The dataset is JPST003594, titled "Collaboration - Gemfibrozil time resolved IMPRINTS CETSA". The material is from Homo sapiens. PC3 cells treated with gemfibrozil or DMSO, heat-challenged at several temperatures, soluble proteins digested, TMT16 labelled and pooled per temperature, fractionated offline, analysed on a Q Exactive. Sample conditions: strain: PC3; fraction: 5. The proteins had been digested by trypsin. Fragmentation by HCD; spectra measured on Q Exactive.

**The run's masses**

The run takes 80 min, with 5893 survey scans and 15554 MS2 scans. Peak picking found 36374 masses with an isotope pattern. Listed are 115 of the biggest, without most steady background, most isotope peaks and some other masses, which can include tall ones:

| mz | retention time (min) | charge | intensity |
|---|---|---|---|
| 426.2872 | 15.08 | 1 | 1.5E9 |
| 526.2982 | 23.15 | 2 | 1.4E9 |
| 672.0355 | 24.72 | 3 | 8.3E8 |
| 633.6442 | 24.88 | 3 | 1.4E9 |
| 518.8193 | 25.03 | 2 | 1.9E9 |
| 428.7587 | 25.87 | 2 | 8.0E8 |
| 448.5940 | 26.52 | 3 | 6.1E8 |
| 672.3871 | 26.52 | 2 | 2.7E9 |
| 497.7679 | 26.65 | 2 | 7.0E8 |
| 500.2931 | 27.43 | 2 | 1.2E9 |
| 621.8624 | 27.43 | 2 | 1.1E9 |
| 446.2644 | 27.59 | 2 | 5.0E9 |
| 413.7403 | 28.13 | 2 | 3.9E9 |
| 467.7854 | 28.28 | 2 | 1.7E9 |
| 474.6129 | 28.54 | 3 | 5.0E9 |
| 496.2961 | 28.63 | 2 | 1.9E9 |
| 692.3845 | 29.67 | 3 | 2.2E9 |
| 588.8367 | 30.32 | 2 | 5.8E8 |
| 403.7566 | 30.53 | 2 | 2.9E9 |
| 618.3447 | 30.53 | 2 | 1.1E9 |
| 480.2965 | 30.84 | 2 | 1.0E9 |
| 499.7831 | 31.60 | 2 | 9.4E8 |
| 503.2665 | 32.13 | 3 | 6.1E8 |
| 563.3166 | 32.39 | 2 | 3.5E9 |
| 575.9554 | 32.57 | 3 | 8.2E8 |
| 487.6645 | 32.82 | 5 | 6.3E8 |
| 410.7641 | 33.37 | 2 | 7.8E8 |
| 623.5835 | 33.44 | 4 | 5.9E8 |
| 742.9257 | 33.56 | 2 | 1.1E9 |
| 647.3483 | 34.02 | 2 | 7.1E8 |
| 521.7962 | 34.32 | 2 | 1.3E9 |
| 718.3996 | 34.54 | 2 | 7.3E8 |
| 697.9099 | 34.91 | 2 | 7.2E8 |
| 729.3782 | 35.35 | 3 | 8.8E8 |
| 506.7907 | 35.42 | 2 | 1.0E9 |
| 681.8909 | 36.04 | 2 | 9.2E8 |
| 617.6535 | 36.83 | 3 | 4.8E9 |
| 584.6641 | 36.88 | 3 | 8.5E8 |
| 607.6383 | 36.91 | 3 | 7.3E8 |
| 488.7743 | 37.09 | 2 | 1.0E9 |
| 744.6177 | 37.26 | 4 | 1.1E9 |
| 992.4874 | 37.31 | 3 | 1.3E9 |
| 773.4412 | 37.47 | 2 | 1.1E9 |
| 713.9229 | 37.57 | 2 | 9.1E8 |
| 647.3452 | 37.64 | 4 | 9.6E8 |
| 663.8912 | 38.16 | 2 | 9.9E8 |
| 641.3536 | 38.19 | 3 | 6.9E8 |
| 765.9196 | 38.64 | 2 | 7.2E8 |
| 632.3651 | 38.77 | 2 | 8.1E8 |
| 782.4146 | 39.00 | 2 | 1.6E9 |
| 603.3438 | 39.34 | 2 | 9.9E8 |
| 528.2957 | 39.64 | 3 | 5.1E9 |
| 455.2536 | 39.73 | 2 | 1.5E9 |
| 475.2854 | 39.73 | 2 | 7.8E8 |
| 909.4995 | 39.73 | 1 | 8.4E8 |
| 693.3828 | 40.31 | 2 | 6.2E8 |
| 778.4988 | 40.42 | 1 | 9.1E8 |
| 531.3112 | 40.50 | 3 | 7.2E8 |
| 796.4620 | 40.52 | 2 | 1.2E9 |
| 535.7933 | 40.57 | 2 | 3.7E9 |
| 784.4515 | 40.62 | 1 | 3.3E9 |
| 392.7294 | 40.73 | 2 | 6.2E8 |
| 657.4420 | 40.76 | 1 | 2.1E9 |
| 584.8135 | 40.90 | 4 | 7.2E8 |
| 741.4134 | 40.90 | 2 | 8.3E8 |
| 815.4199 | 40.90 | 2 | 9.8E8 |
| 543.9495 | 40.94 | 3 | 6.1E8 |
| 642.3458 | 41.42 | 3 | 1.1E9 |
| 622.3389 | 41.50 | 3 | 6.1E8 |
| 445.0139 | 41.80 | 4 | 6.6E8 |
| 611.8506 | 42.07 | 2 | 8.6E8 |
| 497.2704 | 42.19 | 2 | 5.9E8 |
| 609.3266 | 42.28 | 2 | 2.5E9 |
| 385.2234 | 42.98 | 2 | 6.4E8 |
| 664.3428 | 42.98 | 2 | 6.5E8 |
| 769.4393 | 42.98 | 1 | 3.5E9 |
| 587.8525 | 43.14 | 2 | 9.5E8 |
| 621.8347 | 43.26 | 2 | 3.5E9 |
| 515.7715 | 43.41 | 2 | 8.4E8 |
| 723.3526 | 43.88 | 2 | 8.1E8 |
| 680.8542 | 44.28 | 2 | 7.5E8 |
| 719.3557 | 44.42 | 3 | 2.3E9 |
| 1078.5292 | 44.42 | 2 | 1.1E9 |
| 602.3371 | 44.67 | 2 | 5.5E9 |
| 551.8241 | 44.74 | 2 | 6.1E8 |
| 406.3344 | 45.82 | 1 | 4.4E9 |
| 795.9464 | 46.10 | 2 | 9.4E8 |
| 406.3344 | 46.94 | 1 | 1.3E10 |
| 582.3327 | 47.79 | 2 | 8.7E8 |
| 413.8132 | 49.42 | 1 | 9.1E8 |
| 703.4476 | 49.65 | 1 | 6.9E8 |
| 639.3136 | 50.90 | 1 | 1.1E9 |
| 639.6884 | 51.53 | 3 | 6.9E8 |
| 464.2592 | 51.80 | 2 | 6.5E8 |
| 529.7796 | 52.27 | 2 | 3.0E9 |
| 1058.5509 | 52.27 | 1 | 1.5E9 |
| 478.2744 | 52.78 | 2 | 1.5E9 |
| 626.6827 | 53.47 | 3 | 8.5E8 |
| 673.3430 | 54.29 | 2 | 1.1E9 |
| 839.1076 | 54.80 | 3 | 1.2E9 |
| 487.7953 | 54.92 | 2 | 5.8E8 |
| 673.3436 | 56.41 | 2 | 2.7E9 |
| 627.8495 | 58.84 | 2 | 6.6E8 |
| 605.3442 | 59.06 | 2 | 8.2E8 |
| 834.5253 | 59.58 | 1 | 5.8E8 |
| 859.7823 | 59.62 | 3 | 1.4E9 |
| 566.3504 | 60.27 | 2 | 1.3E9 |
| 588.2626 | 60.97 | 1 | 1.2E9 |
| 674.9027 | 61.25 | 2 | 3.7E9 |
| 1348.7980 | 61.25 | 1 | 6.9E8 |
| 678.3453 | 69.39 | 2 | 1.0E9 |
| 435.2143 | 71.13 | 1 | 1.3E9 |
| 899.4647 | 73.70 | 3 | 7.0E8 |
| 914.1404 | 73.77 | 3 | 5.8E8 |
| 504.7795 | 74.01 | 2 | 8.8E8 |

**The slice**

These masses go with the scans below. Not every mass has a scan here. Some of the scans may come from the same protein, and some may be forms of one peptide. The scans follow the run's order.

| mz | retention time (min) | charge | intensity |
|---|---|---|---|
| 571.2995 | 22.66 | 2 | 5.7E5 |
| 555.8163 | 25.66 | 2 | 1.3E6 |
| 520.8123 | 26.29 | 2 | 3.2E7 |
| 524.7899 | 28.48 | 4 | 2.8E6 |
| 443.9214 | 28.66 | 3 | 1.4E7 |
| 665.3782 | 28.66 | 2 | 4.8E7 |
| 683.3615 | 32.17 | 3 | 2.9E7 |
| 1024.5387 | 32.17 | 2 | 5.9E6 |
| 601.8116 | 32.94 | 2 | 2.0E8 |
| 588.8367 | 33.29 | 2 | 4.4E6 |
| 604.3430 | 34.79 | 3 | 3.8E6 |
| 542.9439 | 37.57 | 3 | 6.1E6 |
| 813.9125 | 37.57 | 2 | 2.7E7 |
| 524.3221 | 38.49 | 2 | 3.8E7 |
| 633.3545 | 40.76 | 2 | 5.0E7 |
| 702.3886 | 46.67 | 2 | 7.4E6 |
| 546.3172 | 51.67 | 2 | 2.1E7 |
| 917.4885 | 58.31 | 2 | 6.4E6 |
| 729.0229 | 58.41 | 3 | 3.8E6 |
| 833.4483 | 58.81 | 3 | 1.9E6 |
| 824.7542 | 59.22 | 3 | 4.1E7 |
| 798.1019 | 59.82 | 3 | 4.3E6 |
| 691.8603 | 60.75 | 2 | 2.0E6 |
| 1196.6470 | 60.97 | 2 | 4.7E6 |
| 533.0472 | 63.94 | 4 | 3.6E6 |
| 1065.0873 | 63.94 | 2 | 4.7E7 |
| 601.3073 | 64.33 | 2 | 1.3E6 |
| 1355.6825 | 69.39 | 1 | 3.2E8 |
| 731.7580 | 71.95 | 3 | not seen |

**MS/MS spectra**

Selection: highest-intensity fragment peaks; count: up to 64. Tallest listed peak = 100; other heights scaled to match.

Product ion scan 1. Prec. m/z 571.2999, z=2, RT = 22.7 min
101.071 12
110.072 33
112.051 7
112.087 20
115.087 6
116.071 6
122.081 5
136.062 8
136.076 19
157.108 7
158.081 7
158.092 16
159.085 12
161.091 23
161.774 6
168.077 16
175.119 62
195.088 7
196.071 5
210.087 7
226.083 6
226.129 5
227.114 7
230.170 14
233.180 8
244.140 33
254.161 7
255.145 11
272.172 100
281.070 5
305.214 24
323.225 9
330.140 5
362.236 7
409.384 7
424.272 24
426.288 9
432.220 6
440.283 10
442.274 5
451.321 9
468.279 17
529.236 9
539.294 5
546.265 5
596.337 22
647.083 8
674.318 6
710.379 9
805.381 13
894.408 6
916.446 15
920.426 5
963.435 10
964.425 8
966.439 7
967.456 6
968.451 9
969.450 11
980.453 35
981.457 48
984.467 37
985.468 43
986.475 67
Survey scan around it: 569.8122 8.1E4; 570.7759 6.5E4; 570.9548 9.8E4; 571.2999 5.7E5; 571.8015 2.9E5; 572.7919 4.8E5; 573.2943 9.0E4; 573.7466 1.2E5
ID: (+304.21)-YQNGAER
Certainty: 0.85
Protein: Pre-mRNA-splicing factor CWC22 homolog (CWC22, Q9HCG8)
Annotation: 175.119 y1, 432.220 y4, 546.265 y5, 674.318 y6, 468.279 b1, 596.337 b2, 710.379 b3, 157.108 y1-H2O, 158.092 y1-NH3, 529.236 y5-NH3, 440.283 a1, 101.071 Imm-Q, 112.087 Imm-R-NH3, 136.076 Imm-Y, 305.214 intact tag

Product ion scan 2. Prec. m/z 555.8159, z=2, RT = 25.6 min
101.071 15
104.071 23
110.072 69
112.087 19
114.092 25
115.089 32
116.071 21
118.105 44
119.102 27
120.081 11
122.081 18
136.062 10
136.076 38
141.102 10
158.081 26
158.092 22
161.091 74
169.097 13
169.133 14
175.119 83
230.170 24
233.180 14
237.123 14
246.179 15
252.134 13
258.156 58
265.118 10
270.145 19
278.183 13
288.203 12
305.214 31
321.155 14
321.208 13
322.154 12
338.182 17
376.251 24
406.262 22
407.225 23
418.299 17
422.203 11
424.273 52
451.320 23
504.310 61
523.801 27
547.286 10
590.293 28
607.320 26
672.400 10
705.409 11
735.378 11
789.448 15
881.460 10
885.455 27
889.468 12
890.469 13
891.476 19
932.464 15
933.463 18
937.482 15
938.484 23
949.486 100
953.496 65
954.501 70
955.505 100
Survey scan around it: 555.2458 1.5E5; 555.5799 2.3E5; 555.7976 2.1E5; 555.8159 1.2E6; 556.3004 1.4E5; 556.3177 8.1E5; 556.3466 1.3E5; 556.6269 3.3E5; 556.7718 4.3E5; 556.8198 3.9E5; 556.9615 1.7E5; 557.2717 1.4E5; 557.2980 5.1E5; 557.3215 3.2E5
ID: (+304.21)-AQPATYR
Certainty: 0.98
Protein: RNA-binding protein 14 (RBM14, Q96PK6)
Annotation: 175.119 y1, 338.182 y2, 607.320 y5, 735.378 y6, 376.251 b1, 504.310 b2, 672.400 b4, 158.092 y1-NH3, 321.155 y2-NH3, 422.203 y3-NH3, 590.293 y5-NH3, 101.071 Imm-Q, 112.087 Imm-R-NH3, 136.076 Imm-Y, 305.214 intact tag

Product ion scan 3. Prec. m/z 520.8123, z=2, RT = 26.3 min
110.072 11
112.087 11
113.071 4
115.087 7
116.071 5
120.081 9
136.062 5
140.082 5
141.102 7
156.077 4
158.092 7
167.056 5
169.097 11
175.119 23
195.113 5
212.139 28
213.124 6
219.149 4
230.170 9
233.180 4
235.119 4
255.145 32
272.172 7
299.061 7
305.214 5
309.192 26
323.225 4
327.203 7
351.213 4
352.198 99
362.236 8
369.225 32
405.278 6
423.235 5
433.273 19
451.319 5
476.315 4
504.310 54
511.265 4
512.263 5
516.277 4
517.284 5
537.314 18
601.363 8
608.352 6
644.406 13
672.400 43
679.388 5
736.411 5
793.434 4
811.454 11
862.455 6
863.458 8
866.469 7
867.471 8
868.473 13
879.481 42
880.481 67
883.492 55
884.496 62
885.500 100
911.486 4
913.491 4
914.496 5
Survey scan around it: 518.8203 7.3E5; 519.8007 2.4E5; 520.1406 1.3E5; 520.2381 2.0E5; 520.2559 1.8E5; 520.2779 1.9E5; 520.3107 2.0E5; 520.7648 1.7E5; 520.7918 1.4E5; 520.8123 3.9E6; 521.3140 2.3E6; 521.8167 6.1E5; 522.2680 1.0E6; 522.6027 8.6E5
ID: (+304.21)-GAAPAPPR
Certainty: 0.99
Protein: Treacle protein (TCOF1, Q13428)
Annotation: 175.119 y1, 272.172 y2, 369.225 y3, 537.314 y5, 608.352 y6, 679.388 y7, 362.236 b1, 433.273 b2, 504.310 b3, 601.363 b4, 672.400 b5, 158.092 y1-NH3, 255.145 y2-NH3, 351.213 y3-H2O, 352.198 y3-NH3, 423.235 y4-NH3, 405.278 a2, 476.315 a3, 644.406 a5, 112.087 Imm-R-NH3, 305.214 intact tag

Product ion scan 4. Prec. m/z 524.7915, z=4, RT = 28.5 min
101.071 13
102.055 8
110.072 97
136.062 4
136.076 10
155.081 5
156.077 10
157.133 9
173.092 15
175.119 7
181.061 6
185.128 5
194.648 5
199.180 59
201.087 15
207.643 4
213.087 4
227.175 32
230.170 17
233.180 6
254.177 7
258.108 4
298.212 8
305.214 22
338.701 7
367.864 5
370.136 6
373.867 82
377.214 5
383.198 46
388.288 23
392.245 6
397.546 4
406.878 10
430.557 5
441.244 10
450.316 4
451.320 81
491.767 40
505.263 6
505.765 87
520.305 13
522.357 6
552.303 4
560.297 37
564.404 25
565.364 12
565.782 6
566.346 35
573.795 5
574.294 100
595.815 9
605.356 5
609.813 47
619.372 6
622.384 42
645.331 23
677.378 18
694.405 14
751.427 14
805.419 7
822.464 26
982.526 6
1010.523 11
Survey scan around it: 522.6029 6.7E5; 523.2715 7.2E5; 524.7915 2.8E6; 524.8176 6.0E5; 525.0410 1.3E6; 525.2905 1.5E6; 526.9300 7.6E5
ID: (+304.21)-RYEQEHAAIQDK(+304.21)
Certainty: 0.99
Protein: MICOS complex subunit MIC25 (CHCHD6, Q9BRQ6)
Annotation: 451.320 y1, 566.346 y2, 694.405 y3, 377.214 b3^2+, 441.244 b4^2+, 1010.523 b5, 505.765 b5^2+, 574.294 b6^2+, 383.198 b6^3+, 609.813 b7^2+, 406.878 b7^3+, 645.331 b8^2+, 430.557 b8^3+, 677.378 y3-NH3, 338.701 y3-H2O^2+, 565.782 b6-NH3^2+, 982.526 a5, 157.133 int(AI-CO), 185.128 int(AI), 258.108 int(EQ), 101.071 Imm-Q, 102.055 Imm-E, 110.072 Imm-H, 136.076 Imm-Y, 305.214 intact tag

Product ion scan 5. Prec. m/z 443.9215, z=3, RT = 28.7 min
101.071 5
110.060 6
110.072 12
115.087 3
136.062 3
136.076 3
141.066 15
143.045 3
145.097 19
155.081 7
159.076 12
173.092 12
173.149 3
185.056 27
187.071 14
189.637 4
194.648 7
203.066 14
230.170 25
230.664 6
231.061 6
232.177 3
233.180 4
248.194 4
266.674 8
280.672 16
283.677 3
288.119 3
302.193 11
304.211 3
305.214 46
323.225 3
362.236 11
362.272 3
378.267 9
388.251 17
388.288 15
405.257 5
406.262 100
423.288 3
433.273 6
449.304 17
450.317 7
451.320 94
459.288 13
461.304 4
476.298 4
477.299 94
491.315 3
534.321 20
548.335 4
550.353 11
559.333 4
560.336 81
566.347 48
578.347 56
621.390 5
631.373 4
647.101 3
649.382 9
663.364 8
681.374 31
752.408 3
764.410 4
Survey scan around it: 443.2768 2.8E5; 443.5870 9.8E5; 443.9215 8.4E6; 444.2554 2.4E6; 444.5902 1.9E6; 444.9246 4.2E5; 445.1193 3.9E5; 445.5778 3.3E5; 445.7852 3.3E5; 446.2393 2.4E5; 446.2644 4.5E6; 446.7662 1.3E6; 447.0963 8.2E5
ID: (+304.21)-TATADDK(+304.21)
Certainty: 0.99
Protein: Transcription factor BTF3 (BTF3, P20290) (or a close relative)
Annotation: 451.320 y1, 566.347 y2, 283.677 y2^2+, 681.374 y3, 752.408 y4, 406.262 b1, 477.299 b2, 578.347 b3, 649.382 b4, 764.410 b5, 548.335 y2-H2O, 663.364 y3-H2O, 459.288 b2-H2O, 560.336 b3-H2O, 631.373 b4-H2O, 378.267 a1, 449.304 a2, 550.353 a3, 621.390 a4, 145.097 int(AT-CO), 155.081 int(AT-H2O), 159.076 int(AD-CO), 173.092 int(AT), 187.071 int(AD), 203.066 int(DD-CO), 231.061 int(DD), 288.119 int(TAD), 305.214 intact tag

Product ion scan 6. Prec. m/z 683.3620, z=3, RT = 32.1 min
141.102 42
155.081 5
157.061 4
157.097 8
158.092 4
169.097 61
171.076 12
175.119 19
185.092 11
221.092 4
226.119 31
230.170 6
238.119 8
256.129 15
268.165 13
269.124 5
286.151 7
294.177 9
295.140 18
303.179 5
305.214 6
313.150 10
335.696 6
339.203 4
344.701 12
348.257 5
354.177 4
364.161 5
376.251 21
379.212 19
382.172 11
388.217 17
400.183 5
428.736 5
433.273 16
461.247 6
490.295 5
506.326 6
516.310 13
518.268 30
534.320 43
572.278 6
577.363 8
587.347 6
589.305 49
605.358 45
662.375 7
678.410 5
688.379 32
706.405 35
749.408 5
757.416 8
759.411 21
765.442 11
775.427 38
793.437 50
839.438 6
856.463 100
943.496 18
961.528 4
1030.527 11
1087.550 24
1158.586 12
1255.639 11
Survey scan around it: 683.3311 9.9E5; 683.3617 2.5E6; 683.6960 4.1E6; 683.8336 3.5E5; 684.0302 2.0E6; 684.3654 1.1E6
ID: (+304.21)-AGTATSPAGSSPAVAGGTQR
Certainty: 0.99
Protein: Treacle protein (TCOF1, Q13428)
Annotation: 175.119 y1, 303.179 y2, 461.247 y4, 518.268 y5, 589.305 y6, 688.379 y7, 759.411 y8, 856.463 y9, 428.736 y9^2+, 943.496 y10, 1030.527 y11, 1087.550 y12, 1158.586 y13, 1255.639 y14, 376.251 b1, 433.273 b2, 534.320 b3, 605.358 b4, 706.405 b5, 793.437 b6, 961.528 b8, 158.092 y1-NH3, 286.151 y2-NH3, 572.278 y6-NH3, 839.438 y9-NH3, 516.310 b3-H2O, 587.347 b4-H2O, 775.427 b6-H2O, 348.257 a1, 506.326 a3, 577.363 a4, 678.410 a5, 765.442 a6, 141.102 int(PA-CO), 157.097 int(SP-CO), 169.097 int(PA), 185.092 int(SP), 226.119 int(PAG), 238.119 int(SPA-H2O), 256.129 int(SPA), 268.165 int(PAV), 313.150 int(SPAG), 339.203 int(PAVA), 400.183 int(PAGSS), 305.214 intact tag

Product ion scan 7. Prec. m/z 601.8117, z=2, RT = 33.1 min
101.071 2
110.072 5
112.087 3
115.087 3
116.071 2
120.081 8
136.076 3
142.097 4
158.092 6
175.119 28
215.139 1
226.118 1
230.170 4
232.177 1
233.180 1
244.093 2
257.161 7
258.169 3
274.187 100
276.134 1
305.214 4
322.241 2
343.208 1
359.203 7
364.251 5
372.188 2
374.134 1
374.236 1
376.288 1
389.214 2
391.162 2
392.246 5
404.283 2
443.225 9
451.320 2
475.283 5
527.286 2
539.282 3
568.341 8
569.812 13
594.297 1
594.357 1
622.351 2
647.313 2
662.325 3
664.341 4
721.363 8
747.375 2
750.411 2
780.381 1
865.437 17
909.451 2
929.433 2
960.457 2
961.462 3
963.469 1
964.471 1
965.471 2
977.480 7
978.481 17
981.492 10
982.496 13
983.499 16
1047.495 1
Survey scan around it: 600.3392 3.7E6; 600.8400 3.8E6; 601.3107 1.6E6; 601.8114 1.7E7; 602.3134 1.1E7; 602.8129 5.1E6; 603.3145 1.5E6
ID: (+304.21)-SM(+15.99)FQDVR
Certainty: 0.98
Protein: Cytosolic purine 5'-nucleotidase (NT5C2, P49902)
Annotation: 175.119 y1, 274.187 y2, 389.214 y3, 664.341 y5, 392.246 b1, 539.282 b2, 929.433 b5, 158.092 y1-NH3, 257.161 y2-NH3, 372.188 y3-NH3, 647.313 y5-NH3, 747.375 y6-CH4SO, 475.283 b2-CH4SO, 622.351 b3-CH4SO, 750.411 b4-CH4SO, 865.437 b5-CH4SO, 364.251 a1, 569.812 precursor-CH4SO^2+, 244.093 int(QD), 276.134 int(FQ), 391.162 int(FQD), 101.071 Imm-Q, 112.087 Imm-R-NH3, 120.081 Imm-F, 305.214 intact tag

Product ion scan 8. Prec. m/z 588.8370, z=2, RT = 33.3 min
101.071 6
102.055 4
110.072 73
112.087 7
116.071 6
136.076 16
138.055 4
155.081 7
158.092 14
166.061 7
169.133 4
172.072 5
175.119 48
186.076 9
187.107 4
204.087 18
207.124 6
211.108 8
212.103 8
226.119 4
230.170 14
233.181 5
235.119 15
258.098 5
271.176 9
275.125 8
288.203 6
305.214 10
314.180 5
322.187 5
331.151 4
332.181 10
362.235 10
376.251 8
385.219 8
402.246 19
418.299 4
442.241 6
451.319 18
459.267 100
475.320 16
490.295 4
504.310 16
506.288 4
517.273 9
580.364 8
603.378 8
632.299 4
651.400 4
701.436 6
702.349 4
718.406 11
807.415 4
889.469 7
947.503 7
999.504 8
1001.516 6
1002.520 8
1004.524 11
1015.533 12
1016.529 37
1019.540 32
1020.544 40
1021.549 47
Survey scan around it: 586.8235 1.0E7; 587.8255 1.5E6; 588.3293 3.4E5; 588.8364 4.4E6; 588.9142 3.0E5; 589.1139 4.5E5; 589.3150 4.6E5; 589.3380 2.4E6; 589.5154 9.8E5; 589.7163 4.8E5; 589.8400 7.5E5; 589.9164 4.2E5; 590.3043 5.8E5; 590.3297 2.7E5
ID: (+304.21)-GLQDGNLR
Certainty: 0.99
Protein: MICOS complex subunit MIC25 (CHCHD6, Q9BRQ6)
Annotation: 175.119 y1, 288.203 y2, 402.246 y3, 459.267 y4, 702.349 y6, 362.235 b1, 475.320 b2, 603.378 b3, 718.406 b4, 889.469 b6, 158.092 y1-NH3, 271.176 y2-NH3, 385.219 y3-NH3, 442.241 y4-NH3, 101.071 Imm-Q, 112.087 Imm-R-NH3, 305.214 intact tag

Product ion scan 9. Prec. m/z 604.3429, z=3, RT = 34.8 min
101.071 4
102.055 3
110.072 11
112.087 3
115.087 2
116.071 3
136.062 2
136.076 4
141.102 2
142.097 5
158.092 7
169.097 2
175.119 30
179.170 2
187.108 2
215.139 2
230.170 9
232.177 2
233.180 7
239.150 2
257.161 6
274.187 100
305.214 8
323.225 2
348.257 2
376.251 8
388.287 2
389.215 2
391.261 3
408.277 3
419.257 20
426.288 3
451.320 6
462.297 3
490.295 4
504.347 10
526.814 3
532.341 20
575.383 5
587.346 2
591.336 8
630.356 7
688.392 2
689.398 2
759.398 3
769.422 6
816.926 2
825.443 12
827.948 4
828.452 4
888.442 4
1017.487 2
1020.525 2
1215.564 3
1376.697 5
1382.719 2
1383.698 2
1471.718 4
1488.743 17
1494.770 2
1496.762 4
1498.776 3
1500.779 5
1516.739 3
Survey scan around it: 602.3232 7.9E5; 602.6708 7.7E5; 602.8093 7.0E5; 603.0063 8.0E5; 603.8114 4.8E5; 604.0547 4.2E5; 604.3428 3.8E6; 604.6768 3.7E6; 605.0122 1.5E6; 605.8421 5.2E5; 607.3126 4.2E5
ID: (+304.21)-GK(+304.21)EEELQDVR
Certainty: 0.99
Protein: GRIP1-associated protein 1 (GRIPAP1, Q4V328)
Annotation: 175.119 y1, 274.187 y2, 389.215 y3, 630.356 y5, 759.398 y6, 888.442 y7, 1017.487 y8, 462.297 b3^2+, 526.814 b4^2+, 591.336 b5^2+, 769.422 b8^2+, 158.092 y1-NH3, 257.161 y2-NH3, 101.071 Imm-Q, 102.055 Imm-E, 112.087 Imm-R-NH3, 305.214 intact tag

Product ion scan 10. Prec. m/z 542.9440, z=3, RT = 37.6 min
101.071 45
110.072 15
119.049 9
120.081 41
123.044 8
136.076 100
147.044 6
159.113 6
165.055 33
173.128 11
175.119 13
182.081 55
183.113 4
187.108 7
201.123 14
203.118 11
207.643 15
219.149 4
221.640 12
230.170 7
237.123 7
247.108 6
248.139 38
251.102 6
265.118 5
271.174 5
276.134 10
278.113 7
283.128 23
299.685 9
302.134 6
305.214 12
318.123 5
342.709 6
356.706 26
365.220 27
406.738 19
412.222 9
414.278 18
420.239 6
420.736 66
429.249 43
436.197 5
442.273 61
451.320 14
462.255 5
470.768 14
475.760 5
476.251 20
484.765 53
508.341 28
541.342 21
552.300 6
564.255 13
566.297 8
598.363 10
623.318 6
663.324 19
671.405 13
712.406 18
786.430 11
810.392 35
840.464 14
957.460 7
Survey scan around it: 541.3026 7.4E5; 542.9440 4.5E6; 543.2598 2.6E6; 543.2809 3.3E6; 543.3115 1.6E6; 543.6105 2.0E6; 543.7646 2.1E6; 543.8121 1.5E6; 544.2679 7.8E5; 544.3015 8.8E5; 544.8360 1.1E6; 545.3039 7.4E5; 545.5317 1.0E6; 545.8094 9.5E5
ID: (+304.21)-HVGNQQYNVTY
Certainty: 0.99
Protein: Filamin-B (FLNB, O75369)
Annotation: 182.081 y1, 283.128 y2, 442.273 b1, 221.640 b1^2+, 541.342 b2, 271.174 b2^2+, 598.363 b3, 299.685 b3^2+, 712.406 b4, 356.706 b4^2+, 840.464 b5, 420.736 b5^2+, 484.765 b6^2+, 566.297 b7^2+, 623.318 b8^2+, 265.118 y2-H2O, 412.222 b5-NH3^2+, 475.760 b6-H2O^2+, 476.251 b6-NH3^2+, 414.278 a1, 173.128 int(VT-CO), 183.113 int(VT-H2O), 201.123 int(VT), 278.113 int(YN), 101.071 Imm-Q, 110.072 Imm-H, 136.076 Imm-Y, 305.214 intact tag

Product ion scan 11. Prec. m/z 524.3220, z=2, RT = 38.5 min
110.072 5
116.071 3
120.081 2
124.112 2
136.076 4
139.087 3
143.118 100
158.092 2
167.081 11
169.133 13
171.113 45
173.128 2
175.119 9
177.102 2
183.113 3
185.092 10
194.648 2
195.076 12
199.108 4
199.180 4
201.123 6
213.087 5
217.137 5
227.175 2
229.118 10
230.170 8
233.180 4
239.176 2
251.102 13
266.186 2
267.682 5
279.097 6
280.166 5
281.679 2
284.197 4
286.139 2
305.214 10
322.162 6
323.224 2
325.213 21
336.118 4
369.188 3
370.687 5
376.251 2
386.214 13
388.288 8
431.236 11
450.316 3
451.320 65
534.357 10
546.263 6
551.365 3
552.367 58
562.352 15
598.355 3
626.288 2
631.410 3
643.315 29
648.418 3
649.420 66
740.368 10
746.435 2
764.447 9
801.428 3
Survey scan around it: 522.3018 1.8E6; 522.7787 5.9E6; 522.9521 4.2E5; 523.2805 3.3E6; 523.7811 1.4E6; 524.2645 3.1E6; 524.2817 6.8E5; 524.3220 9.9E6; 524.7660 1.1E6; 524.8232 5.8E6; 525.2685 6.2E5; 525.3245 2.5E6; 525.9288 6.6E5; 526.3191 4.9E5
ID: GIIDPTK(+304.21)
Certainty: 0.98
Protein: 60 kDa heat shock protein, mitochondrial (HSPD1, P10809)
Annotation: 451.320 y1, 552.367 y2, 649.420 y3, 764.447 y4, 171.113 b2, 284.197 b3, 534.357 y2-H2O, 631.410 y3-H2O, 746.435 y4-H2O, 266.186 b3-H2O, 143.118 a2, 185.092 int(DP-CO), 199.108 int(PT), 199.180 int(II-CO), 201.123 int(ID-CO), 213.087 int(DP), 227.175 int(II), 229.118 int(ID), 305.214 intact tag

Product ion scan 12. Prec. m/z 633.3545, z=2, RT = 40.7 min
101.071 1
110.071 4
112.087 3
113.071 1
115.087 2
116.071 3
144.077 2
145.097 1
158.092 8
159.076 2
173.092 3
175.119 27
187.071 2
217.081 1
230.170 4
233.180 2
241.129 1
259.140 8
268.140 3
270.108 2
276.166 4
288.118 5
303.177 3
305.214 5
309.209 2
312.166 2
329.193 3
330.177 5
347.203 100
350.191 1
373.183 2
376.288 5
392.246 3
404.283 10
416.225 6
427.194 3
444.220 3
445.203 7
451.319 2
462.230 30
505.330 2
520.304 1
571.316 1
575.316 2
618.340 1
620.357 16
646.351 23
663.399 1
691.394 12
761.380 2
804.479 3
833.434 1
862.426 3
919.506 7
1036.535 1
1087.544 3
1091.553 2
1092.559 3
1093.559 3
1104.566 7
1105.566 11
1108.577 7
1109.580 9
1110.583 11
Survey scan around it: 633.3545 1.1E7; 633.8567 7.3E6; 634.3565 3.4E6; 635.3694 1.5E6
ID: (+304.21)-VTDALN(+0.98)ATR
Certainty: 0.99
Protein: 60 kDa heat shock protein, mitochondrial (HSPD1, P10809)
Annotation: 175.119 y1, 276.166 y2, 347.203 y3, 462.230 y4, 575.316 y5, 646.351 y6, 761.380 y7, 862.426 y8, 404.283 b1, 505.330 b2, 620.357 b3, 691.394 b4, 804.479 b5, 919.506 b6, 158.092 y1-NH3, 259.140 y2-NH3, 329.193 y3-H2O, 330.177 y3-NH3, 444.220 y4-H2O, 445.203 y4-NH3, 376.288 a1, 663.399 a4, 145.097 int(AT-CO), 159.076 int(DA-CO), 173.092 int(AT), 187.071 int(DA), 217.081 int(TD), 270.108 int(TDA-H2O), 288.118 int(TDA), 112.087 Imm-R-NH3, 305.214 intact tag

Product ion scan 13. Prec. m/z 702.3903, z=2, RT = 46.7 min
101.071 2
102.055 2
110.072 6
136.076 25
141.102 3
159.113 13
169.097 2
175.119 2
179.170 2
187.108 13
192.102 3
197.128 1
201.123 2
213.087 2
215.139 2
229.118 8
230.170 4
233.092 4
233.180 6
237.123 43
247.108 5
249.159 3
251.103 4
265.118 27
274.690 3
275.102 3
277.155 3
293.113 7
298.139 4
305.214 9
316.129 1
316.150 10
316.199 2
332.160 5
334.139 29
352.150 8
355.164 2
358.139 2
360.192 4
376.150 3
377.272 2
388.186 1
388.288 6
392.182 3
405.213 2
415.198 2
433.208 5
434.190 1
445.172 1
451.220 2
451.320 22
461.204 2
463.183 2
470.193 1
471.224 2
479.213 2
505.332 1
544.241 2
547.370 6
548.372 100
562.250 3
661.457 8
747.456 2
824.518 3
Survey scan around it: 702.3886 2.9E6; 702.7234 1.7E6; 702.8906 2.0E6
ID: TYSVEYLPK(+304.21)
Certainty: 0.99
Protein: Filamin-B (FLNB, O75369)
Annotation: 451.320 y1, 548.372 y2, 661.457 y3, 824.518 y4, 265.118 b2, 352.150 b3, 451.220 b4, 247.108 b2-H2O, 334.139 b3-H2O, 433.208 b4-H2O, 562.250 b5-H2O, 237.123 a2, 159.113 int(SV-CO), 169.097 int(SV-H2O), 187.108 int(SV), 201.123 int(VE-CO), 229.118 int(VE), 233.092 int(YS-H2O), 249.159 int(YL-CO), 251.103 int(YS), 275.102 int(EY-H2O), 277.155 int(YL), 293.113 int(EY), 298.139 int(SVE-H2O), 316.150 int(SVE), 392.182 int(VEY), 479.213 int(YSVE), 102.055 Imm-E, 136.076 Imm-Y, 305.214 intact tag

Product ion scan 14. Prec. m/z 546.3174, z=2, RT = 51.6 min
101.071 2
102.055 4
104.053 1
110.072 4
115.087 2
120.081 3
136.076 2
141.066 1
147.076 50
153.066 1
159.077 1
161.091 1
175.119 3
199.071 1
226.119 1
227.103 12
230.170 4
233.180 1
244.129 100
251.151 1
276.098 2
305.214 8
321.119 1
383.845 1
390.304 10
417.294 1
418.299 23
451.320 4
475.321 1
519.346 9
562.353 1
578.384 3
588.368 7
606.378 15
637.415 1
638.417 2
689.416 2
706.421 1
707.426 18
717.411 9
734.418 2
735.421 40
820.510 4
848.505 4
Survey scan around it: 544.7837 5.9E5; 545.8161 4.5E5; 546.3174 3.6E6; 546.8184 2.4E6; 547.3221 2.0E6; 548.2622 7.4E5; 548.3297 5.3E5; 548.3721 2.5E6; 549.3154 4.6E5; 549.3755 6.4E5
ID: (+304.21)-ITSEIPQ
Certainty: 0.99
Protein: SAP domain-containing ribonucleoprotein (SARNP, P82979)
Annotation: 147.076 y1, 244.129 y2, 418.299 b1, 519.346 b2, 606.378 b3, 735.421 b4, 848.505 b5, 226.119 y2-H2O, 227.103 y2-NH3, 588.368 b3-H2O, 717.411 b4-H2O, 390.304 a1, 578.384 a3, 707.426 a4, 820.510 a5, 101.071 Imm-Q, 102.055 Imm-E, 305.214 intact tag

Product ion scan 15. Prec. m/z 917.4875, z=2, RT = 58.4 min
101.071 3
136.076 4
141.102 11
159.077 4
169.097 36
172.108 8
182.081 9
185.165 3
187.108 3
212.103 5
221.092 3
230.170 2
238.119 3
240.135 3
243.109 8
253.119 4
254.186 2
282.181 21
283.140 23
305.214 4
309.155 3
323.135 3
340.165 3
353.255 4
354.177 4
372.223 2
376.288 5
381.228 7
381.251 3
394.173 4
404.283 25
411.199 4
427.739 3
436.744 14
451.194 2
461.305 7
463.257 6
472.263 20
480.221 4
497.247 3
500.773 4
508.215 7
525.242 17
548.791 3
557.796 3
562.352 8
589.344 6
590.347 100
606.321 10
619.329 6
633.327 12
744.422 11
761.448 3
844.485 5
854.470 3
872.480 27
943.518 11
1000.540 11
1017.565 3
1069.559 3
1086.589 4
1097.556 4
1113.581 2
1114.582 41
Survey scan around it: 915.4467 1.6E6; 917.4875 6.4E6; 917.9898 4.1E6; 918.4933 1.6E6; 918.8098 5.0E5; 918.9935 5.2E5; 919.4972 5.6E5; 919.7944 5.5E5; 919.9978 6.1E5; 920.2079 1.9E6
ID: (+304.21)-VGEPGQAGNPALVSAY
Certainty: 0.99
Protein: Filamin-B (FLNB, O75369)
Annotation: 182.081 y1, 253.119 y2, 404.283 b1, 461.305 b2, 590.347 b3, 744.422 b5, 872.480 b6, 943.518 b7, 1000.540 b8, 1114.582 b9, 854.470 b6-H2O, 1097.556 b9-NH3, 376.288 a1, 562.352 a3, 844.485 a6, 1086.589 a9, 141.102 int(PA-CO), 159.077 int(SA), 169.097 int(PA), 187.108 int(VS), 212.103 int(NP), 243.109 int(AGN), 282.181 int(PAL), 283.140 int(PGQ), 340.165 int(AGNP), 354.177 int(PGQA), 381.251 int(PALV), 411.199 int(PGQAG), 525.242 int(PGQAGN), 101.071 Imm-Q, 136.076 Imm-Y, 305.214 intact tag

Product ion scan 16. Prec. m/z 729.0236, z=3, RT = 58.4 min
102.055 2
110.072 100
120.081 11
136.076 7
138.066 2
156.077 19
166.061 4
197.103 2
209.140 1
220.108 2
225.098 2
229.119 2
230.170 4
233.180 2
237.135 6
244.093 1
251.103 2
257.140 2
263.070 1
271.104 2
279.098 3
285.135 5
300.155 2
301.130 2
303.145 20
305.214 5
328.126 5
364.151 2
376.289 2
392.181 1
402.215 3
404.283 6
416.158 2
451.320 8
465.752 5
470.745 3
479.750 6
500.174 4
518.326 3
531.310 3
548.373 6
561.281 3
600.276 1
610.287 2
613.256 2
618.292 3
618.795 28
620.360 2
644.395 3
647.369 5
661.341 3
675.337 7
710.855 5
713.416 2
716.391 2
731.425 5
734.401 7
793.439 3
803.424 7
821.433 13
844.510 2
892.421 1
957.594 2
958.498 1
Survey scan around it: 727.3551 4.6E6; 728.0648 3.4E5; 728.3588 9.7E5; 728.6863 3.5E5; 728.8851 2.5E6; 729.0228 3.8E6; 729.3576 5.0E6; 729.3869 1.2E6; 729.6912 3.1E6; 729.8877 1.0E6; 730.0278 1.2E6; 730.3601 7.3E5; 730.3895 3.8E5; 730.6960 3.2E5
ID: (+304.21)-VNESSHYDLAFTDVHF
Certainty: 0.99
Protein: Tripeptidyl-peptidase 2 (TPP2, P29144)
Annotation: 303.145 y2, 402.215 y3, 618.292 y5, 404.283 b1, 518.326 b2, 647.369 b3, 734.401 b4, 821.433 b5, 958.498 b6, 479.750 b6^2+, 561.281 b7^2+, 618.795 b8^2+, 675.337 b9^2+, 710.855 b10^2+, 892.421 b13^2+, 285.135 y2-H2O, 600.276 y5-H2O, 716.391 b4-H2O, 803.424 b5-H2O, 470.745 b6-H2O^2+, 610.287 b8-NH3^2+, 376.289 a1, 793.439 a5, 197.103 int(SH-CO), 209.140 int(VH-CO), 225.098 int(SH), 229.119 int(DL), 237.135 int(VH), 244.093 int(NE), 251.103 int(YD-CO), 279.098 int(YD), 300.155 int(DLA), 301.130 int(HY), 364.151 int(FTD), 392.181 int(YDL), 416.158 int(HYD), 102.055 Imm-E, 110.072 Imm-H, 120.081 Imm-F, 136.076 Imm-Y, 305.214 intact tag

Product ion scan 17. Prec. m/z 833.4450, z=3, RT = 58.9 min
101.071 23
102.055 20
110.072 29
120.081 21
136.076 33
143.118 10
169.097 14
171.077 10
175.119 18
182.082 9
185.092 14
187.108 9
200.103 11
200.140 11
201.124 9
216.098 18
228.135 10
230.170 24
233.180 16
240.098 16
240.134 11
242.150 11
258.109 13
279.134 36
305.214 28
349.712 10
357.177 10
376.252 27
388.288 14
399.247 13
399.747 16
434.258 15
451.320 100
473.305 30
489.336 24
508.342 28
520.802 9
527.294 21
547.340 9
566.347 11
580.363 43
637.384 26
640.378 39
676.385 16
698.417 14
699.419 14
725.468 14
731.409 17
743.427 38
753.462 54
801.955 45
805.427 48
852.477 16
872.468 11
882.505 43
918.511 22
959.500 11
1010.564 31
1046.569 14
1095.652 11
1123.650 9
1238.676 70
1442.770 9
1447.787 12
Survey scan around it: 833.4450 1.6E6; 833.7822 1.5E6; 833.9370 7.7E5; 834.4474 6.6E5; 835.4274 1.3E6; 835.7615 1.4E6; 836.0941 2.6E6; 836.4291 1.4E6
ID: RIQEIIEQLDVTTSEYEK(+304.21)
Certainty: 0.99
Protein: 60 kDa heat shock protein, mitochondrial (HSPD1, P10809)
Annotation: 451.320 y1, 580.363 y2, 743.427 y3, 872.468 y4, 959.500 y5, 527.294 b4, 640.378 b5, 753.462 b6, 882.505 b7, 1010.564 b8, 1123.650 b9, 1238.676 b10, 805.427 b14-NH3^2+, 725.468 a6, 1095.652 a9, 357.177 int(QLD), 101.071 Imm-Q, 102.055 Imm-E, 136.076 Imm-Y, 305.214 intact tag

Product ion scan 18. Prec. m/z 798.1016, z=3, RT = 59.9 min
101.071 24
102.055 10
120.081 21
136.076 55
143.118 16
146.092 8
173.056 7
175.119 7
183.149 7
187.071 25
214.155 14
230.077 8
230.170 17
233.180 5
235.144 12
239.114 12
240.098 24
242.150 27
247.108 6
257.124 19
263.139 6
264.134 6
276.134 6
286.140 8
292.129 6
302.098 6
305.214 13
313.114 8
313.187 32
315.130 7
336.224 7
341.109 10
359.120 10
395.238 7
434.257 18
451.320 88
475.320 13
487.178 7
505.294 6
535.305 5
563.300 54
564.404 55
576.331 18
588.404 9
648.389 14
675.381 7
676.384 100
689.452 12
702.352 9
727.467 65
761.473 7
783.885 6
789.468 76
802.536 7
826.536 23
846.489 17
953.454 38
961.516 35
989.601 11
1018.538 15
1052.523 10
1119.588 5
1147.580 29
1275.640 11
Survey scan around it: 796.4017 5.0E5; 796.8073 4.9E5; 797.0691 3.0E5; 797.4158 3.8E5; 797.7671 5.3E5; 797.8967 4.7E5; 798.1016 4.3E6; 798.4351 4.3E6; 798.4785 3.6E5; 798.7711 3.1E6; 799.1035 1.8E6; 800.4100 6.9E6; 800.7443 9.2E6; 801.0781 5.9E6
ID: (+304.21)-EEIIGN(+0.98)GEQQYVYLK(+304.21)
Certainty: 0.99
Protein: Endoribonuclease LACTB2 (LACTB2, Q53H82)
Annotation: 451.320 y1, 564.404 y2, 727.467 y3, 826.536 y4, 989.601 y5, 434.257 b1, 563.300 b2, 676.384 b3, 789.468 b4, 846.489 b5, 961.516 b6, 1018.538 b7, 1147.580 b8, 1275.640 b9, 535.305 a2, 648.389 a3, 761.473 a4, 1119.588 a8, 173.056 int(GN(+0.98)), 187.071 int(GE), 230.077 int(GN(+0.98)G), 235.144 int(YV-CO), 257.124 int(QQ), 263.139 int(YV), 264.134 int(QY-CO), 286.140 int(IGN(+0.98)), 292.129 int(QY), 302.098 int(N(+0.98)GE), 315.130 int(GEQ), 359.120 int(GN(+0.98)GE), 101.071 Imm-Q, 102.055 Imm-E, 136.076 Imm-Y, 305.214 intact tag

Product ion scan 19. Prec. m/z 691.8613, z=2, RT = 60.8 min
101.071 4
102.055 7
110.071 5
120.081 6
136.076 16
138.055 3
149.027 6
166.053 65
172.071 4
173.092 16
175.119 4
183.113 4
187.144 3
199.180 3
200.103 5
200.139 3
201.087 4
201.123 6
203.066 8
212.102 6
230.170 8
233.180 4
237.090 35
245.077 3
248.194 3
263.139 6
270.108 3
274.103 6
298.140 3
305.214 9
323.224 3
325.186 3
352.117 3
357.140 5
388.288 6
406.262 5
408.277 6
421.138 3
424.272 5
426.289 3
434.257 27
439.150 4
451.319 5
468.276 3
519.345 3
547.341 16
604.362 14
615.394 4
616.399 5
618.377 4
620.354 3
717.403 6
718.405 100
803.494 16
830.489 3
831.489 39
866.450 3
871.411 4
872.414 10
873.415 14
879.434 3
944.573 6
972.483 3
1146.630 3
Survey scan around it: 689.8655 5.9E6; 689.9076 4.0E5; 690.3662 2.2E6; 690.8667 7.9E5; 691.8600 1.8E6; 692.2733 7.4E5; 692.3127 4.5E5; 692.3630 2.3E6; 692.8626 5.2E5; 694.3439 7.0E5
ID: (+304.21)-EIGNIISDAM(+15.99)
Certainty: 0.99
Protein: 60 kDa heat shock protein, mitochondrial (HSPD1, P10809)
Annotation: 166.053 y1, 237.090 y2, 352.117 y3, 439.150 y4, 434.257 b1, 547.341 b2, 604.362 b3, 718.405 b4, 831.489 b5, 944.573 b6, 1146.630 b8, 173.092 y2-CH4SO, 421.138 y4-H2O, 406.262 a1, 519.345 a2, 803.494 a5, 172.071 int(GN), 183.113 int(IS-H2O), 201.123 int(IS), 203.066 int(SD), 274.103 int(SDA), 102.055 Imm-E, 305.214 intact tag

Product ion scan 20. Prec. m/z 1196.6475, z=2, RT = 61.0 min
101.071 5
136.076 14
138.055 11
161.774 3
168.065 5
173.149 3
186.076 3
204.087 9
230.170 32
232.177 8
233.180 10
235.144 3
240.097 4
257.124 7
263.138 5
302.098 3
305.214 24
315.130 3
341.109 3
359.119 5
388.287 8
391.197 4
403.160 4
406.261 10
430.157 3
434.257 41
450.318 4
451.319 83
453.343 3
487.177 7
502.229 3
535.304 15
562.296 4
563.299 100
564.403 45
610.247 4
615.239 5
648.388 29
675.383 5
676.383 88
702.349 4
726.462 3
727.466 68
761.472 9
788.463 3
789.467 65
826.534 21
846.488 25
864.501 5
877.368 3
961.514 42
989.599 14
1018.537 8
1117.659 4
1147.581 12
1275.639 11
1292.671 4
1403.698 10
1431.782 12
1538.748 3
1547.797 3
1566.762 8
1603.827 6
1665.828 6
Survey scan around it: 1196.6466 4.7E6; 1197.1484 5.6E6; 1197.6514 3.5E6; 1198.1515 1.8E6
Same neutral mass as scan 18, in a different charge state. Recurring here: scan 18's b7, b8, b9, y1, y2, y3, y4 and y5.
ID: (+304.21)-EEIIGN(+0.98)GEQQYVYLK(+304.21)
Certainty: 0.99
Protein: Endoribonuclease LACTB2 (LACTB2, Q53H82)
Annotation: 451.319 y1, 564.403 y2, 727.466 y3, 826.534 y4, 989.599 y5, 1117.659 y6, 1431.782 y9, 1603.827 y11, 434.257 b1, 563.299 b2, 676.383 b3, 789.467 b4, 846.488 b5, 961.514 b6, 1018.537 b7, 1147.581 b8, 1275.639 b9, 1403.698 b10, 1566.762 b11, 1665.828 b12, 406.261 a1, 535.304 a2, 648.388 a3, 761.472 a4, 235.144 int(YV-CO), 257.124 int(QQ), 263.138 int(YV), 302.098 int(N(+0.98)GE), 315.130 int(GEQ), 359.119 int(GN(+0.98)GE), 391.197 int(QYV), 430.157 int(N(+0.98)GEQ), 101.071 Imm-Q, 136.076 Imm-Y, 305.214 intact tag

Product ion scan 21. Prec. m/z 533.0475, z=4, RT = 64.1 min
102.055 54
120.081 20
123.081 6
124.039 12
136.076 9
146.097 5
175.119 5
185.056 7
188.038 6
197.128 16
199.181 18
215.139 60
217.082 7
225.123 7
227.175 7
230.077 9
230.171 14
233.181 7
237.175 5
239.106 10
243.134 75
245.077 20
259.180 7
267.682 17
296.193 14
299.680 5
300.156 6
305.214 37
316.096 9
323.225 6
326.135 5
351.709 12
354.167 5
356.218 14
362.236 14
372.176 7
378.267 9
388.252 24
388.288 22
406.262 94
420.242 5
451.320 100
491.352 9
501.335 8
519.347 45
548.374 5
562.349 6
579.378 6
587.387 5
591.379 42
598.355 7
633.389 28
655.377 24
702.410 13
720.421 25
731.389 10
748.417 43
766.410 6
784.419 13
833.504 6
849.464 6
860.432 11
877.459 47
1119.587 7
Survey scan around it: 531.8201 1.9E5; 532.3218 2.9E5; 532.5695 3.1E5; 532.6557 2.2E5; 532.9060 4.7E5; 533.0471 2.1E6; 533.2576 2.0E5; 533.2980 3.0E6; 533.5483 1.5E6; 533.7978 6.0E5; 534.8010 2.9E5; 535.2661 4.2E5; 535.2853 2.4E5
ID: (+304.21)-TLNDELEIIEGM(+15.99)K(+304.21)
Certainty: 0.99
Protein: 60 kDa heat shock protein, mitochondrial (HSPD1, P10809)
Annotation: 451.320 y1, 598.355 y2, 299.680 y2^2+, 655.377 y3, 784.419 y4, 406.262 b1, 519.347 b2, 633.389 b3, 748.417 b4, 877.459 b5, 1119.587 b7, 267.682 y2-CH4SO^2+, 591.379 y3-CH4SO, 766.410 y4-H2O, 833.504 y5-CH4SO, 501.335 b2-H2O, 731.389 b4-NH3, 860.432 b5-NH3, 378.267 a1, 491.352 a2, 720.421 a4, 849.464 a5, 199.181 int(II-CO), 215.139 int(EL-CO), 217.082 int(DE-CO), 225.123 int(EL-H2O), 227.175 int(II), 230.077 int(ND), 243.134 int(EL), 245.077 int(DE), 300.156 int(IEG), 354.167 int(ELE-H2O), 356.218 int(LEI), 372.176 int(ELE), 102.055 Imm-E, 305.214 intact tag

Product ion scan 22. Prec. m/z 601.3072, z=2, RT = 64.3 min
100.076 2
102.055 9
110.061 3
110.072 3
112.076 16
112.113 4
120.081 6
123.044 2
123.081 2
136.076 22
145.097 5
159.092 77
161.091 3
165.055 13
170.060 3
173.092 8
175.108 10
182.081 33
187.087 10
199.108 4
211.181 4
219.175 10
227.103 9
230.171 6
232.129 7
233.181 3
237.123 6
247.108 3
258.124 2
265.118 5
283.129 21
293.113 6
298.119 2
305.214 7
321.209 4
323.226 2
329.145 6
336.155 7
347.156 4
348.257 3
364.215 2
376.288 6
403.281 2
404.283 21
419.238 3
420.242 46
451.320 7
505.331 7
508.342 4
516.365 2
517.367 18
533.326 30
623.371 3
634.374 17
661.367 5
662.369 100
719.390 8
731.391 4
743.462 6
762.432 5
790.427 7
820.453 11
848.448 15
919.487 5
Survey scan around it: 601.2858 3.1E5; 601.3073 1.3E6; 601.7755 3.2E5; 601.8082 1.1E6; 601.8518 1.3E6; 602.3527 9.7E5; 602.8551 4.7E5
ID: (+304.21)-DIEWATY
Certainty: 0.99
Protein: Echinoderm microtubule-associated protein-like 1 (EML1, O00423)
Annotation: 182.081 y1, 283.129 y2, 420.242 b1, 533.326 b2, 662.369 b3, 848.448 b4, 919.487 b5, 265.118 y2-H2O, 336.155 y3-H2O, 505.331 a2, 634.374 a3, 820.453 a4, 145.097 int(AT-CO), 173.092 int(AT), 258.124 int(WA), 102.055 Imm-E, 136.076 Imm-Y, 159.092 Imm-W, 305.214 intact tag

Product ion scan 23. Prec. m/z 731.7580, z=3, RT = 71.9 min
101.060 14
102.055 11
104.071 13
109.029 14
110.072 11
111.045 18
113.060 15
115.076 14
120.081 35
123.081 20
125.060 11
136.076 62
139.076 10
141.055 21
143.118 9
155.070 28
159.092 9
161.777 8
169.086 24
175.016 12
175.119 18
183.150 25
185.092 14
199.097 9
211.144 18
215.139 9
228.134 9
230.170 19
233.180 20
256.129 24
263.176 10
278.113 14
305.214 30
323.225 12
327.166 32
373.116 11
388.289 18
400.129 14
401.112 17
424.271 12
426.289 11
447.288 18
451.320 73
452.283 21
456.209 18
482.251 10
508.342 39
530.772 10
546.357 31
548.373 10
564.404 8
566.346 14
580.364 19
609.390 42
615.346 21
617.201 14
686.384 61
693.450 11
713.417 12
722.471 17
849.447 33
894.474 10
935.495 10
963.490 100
ID: (+304.21)-FYAYNPLAGGLLTGK(+304.21)
Certainty: 0.98
Protein: Aflatoxin B1 aldehyde reductase member 2 (AKR7A2, O43488) (or a close relative)
Annotation: 451.320 y1, 508.342 y2, 609.390 y3, 722.471 y4, 452.283 b1, 615.346 b2, 686.384 b3, 849.447 b4, 963.490 b5, 935.495 a5, 228.134 int(GGL), 120.081 Imm-F, 136.076 Imm-Y, 305.214 intact tag

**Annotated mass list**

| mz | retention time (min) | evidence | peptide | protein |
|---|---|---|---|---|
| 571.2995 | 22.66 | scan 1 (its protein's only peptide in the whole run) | (+304.21)-YQNGAER | CWC22 (rests on one peptide) |
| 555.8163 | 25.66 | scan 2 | (+304.21)-AQPATYR | RBM14 |
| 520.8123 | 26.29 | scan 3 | (+304.21)-GAAPAPPR | TCOF1 |
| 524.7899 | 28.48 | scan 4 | (+304.21)-RYEQEHAAIQDK(+304.21) | CHCHD6 |
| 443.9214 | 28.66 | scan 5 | (+304.21)-TATADDK(+304.21) | BTF3 (or a close relative) |
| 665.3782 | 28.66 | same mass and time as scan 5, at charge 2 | (+304.21)-TATADDK(+304.21) | BTF3 (or a close relative) |
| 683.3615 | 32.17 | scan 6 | (+304.21)-AGTATSPAGSSPAVAGGTQR | TCOF1 |
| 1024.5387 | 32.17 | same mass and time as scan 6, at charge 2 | (+304.21)-AGTATSPAGSSPAVAGGTQR | TCOF1 |
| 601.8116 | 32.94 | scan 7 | (+304.21)-SM(+15.99)FQDVR | NT5C2 |
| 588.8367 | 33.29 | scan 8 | (+304.21)-GLQDGNLR | CHCHD6 |
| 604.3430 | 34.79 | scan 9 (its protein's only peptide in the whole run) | (+304.21)-GK(+304.21)EEELQDVR | GRIPAP1 (rests on one peptide) |
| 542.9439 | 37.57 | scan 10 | (+304.21)-HVGNQQYNVTY | FLNB |
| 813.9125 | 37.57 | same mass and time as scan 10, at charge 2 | (+304.21)-HVGNQQYNVTY | FLNB |
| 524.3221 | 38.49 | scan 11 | GIIDPTK(+304.21) | HSPD1 |
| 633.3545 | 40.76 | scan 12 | (+304.21)-VTDALN(+0.98)ATR | HSPD1 |
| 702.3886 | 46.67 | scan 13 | TYSVEYLPK(+304.21) | FLNB |
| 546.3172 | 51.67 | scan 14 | (+304.21)-ITSEIPQ | SARNP |
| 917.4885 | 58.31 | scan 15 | (+304.21)-VGEPGQAGNPALVSAY | FLNB |
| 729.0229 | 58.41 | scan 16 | (+304.21)-VNESSHYDLAFTDVHF | TPP2 |
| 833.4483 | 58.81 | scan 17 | RIQEIIEQLDVTTSEYEK(+304.21) | HSPD1 |
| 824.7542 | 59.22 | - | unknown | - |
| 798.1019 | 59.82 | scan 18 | (+304.21)-EEIIGN(+0.98)GEQQYVYLK(+304.21) | LACTB2 |
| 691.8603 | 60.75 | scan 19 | (+304.21)-EIGNIISDAM(+15.99) | HSPD1 |
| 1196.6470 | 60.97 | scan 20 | (+304.21)-EEIIGN(+0.98)GEQQYVYLK(+304.21) | LACTB2 |
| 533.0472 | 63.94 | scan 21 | (+304.21)-TLNDELEIIEGM(+15.99)K(+304.21) | HSPD1 |
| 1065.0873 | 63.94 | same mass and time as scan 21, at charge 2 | (+304.21)-TLNDELEIIEGM(+15.99)K(+304.21) | HSPD1 |
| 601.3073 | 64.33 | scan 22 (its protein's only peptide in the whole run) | (+304.21)-DIEWATY | EML1 (rests on one peptide) |
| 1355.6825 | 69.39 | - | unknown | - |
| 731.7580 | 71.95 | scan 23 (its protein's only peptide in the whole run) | (+304.21)-FYAYNPLAGGLLTGK(+304.21) | AKR7A2 (or a close relative) (rests on one peptide) |

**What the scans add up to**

- Scans 3 and 6: 2 peptides of Treacle protein (TCOF1, Q13428). These scans cover residues 450-457 and 669-688 of its 1488 residues.
- Scans 4 and 8: 2 peptides of MICOS complex subunit MIC25 (CHCHD6, Q9BRQ6). These scans cover residues 54-61 and 89-100 of its 235 residues.
- Scans 10, 13 and 15: 3 peptides of Filamin-B (FLNB, O75369). These scans cover residues 314-322, 2375-2390 and 2563-2573 of its 2602 residues.
- Scans 11, 12, 17, 19 and 21: 5 peptides of 60 kDa heat shock protein, mitochondrial (HSPD1, P10809). These scans cover residues 181-190, 206-218, 370-387, 421-429 and 517-523 of its 573 residues.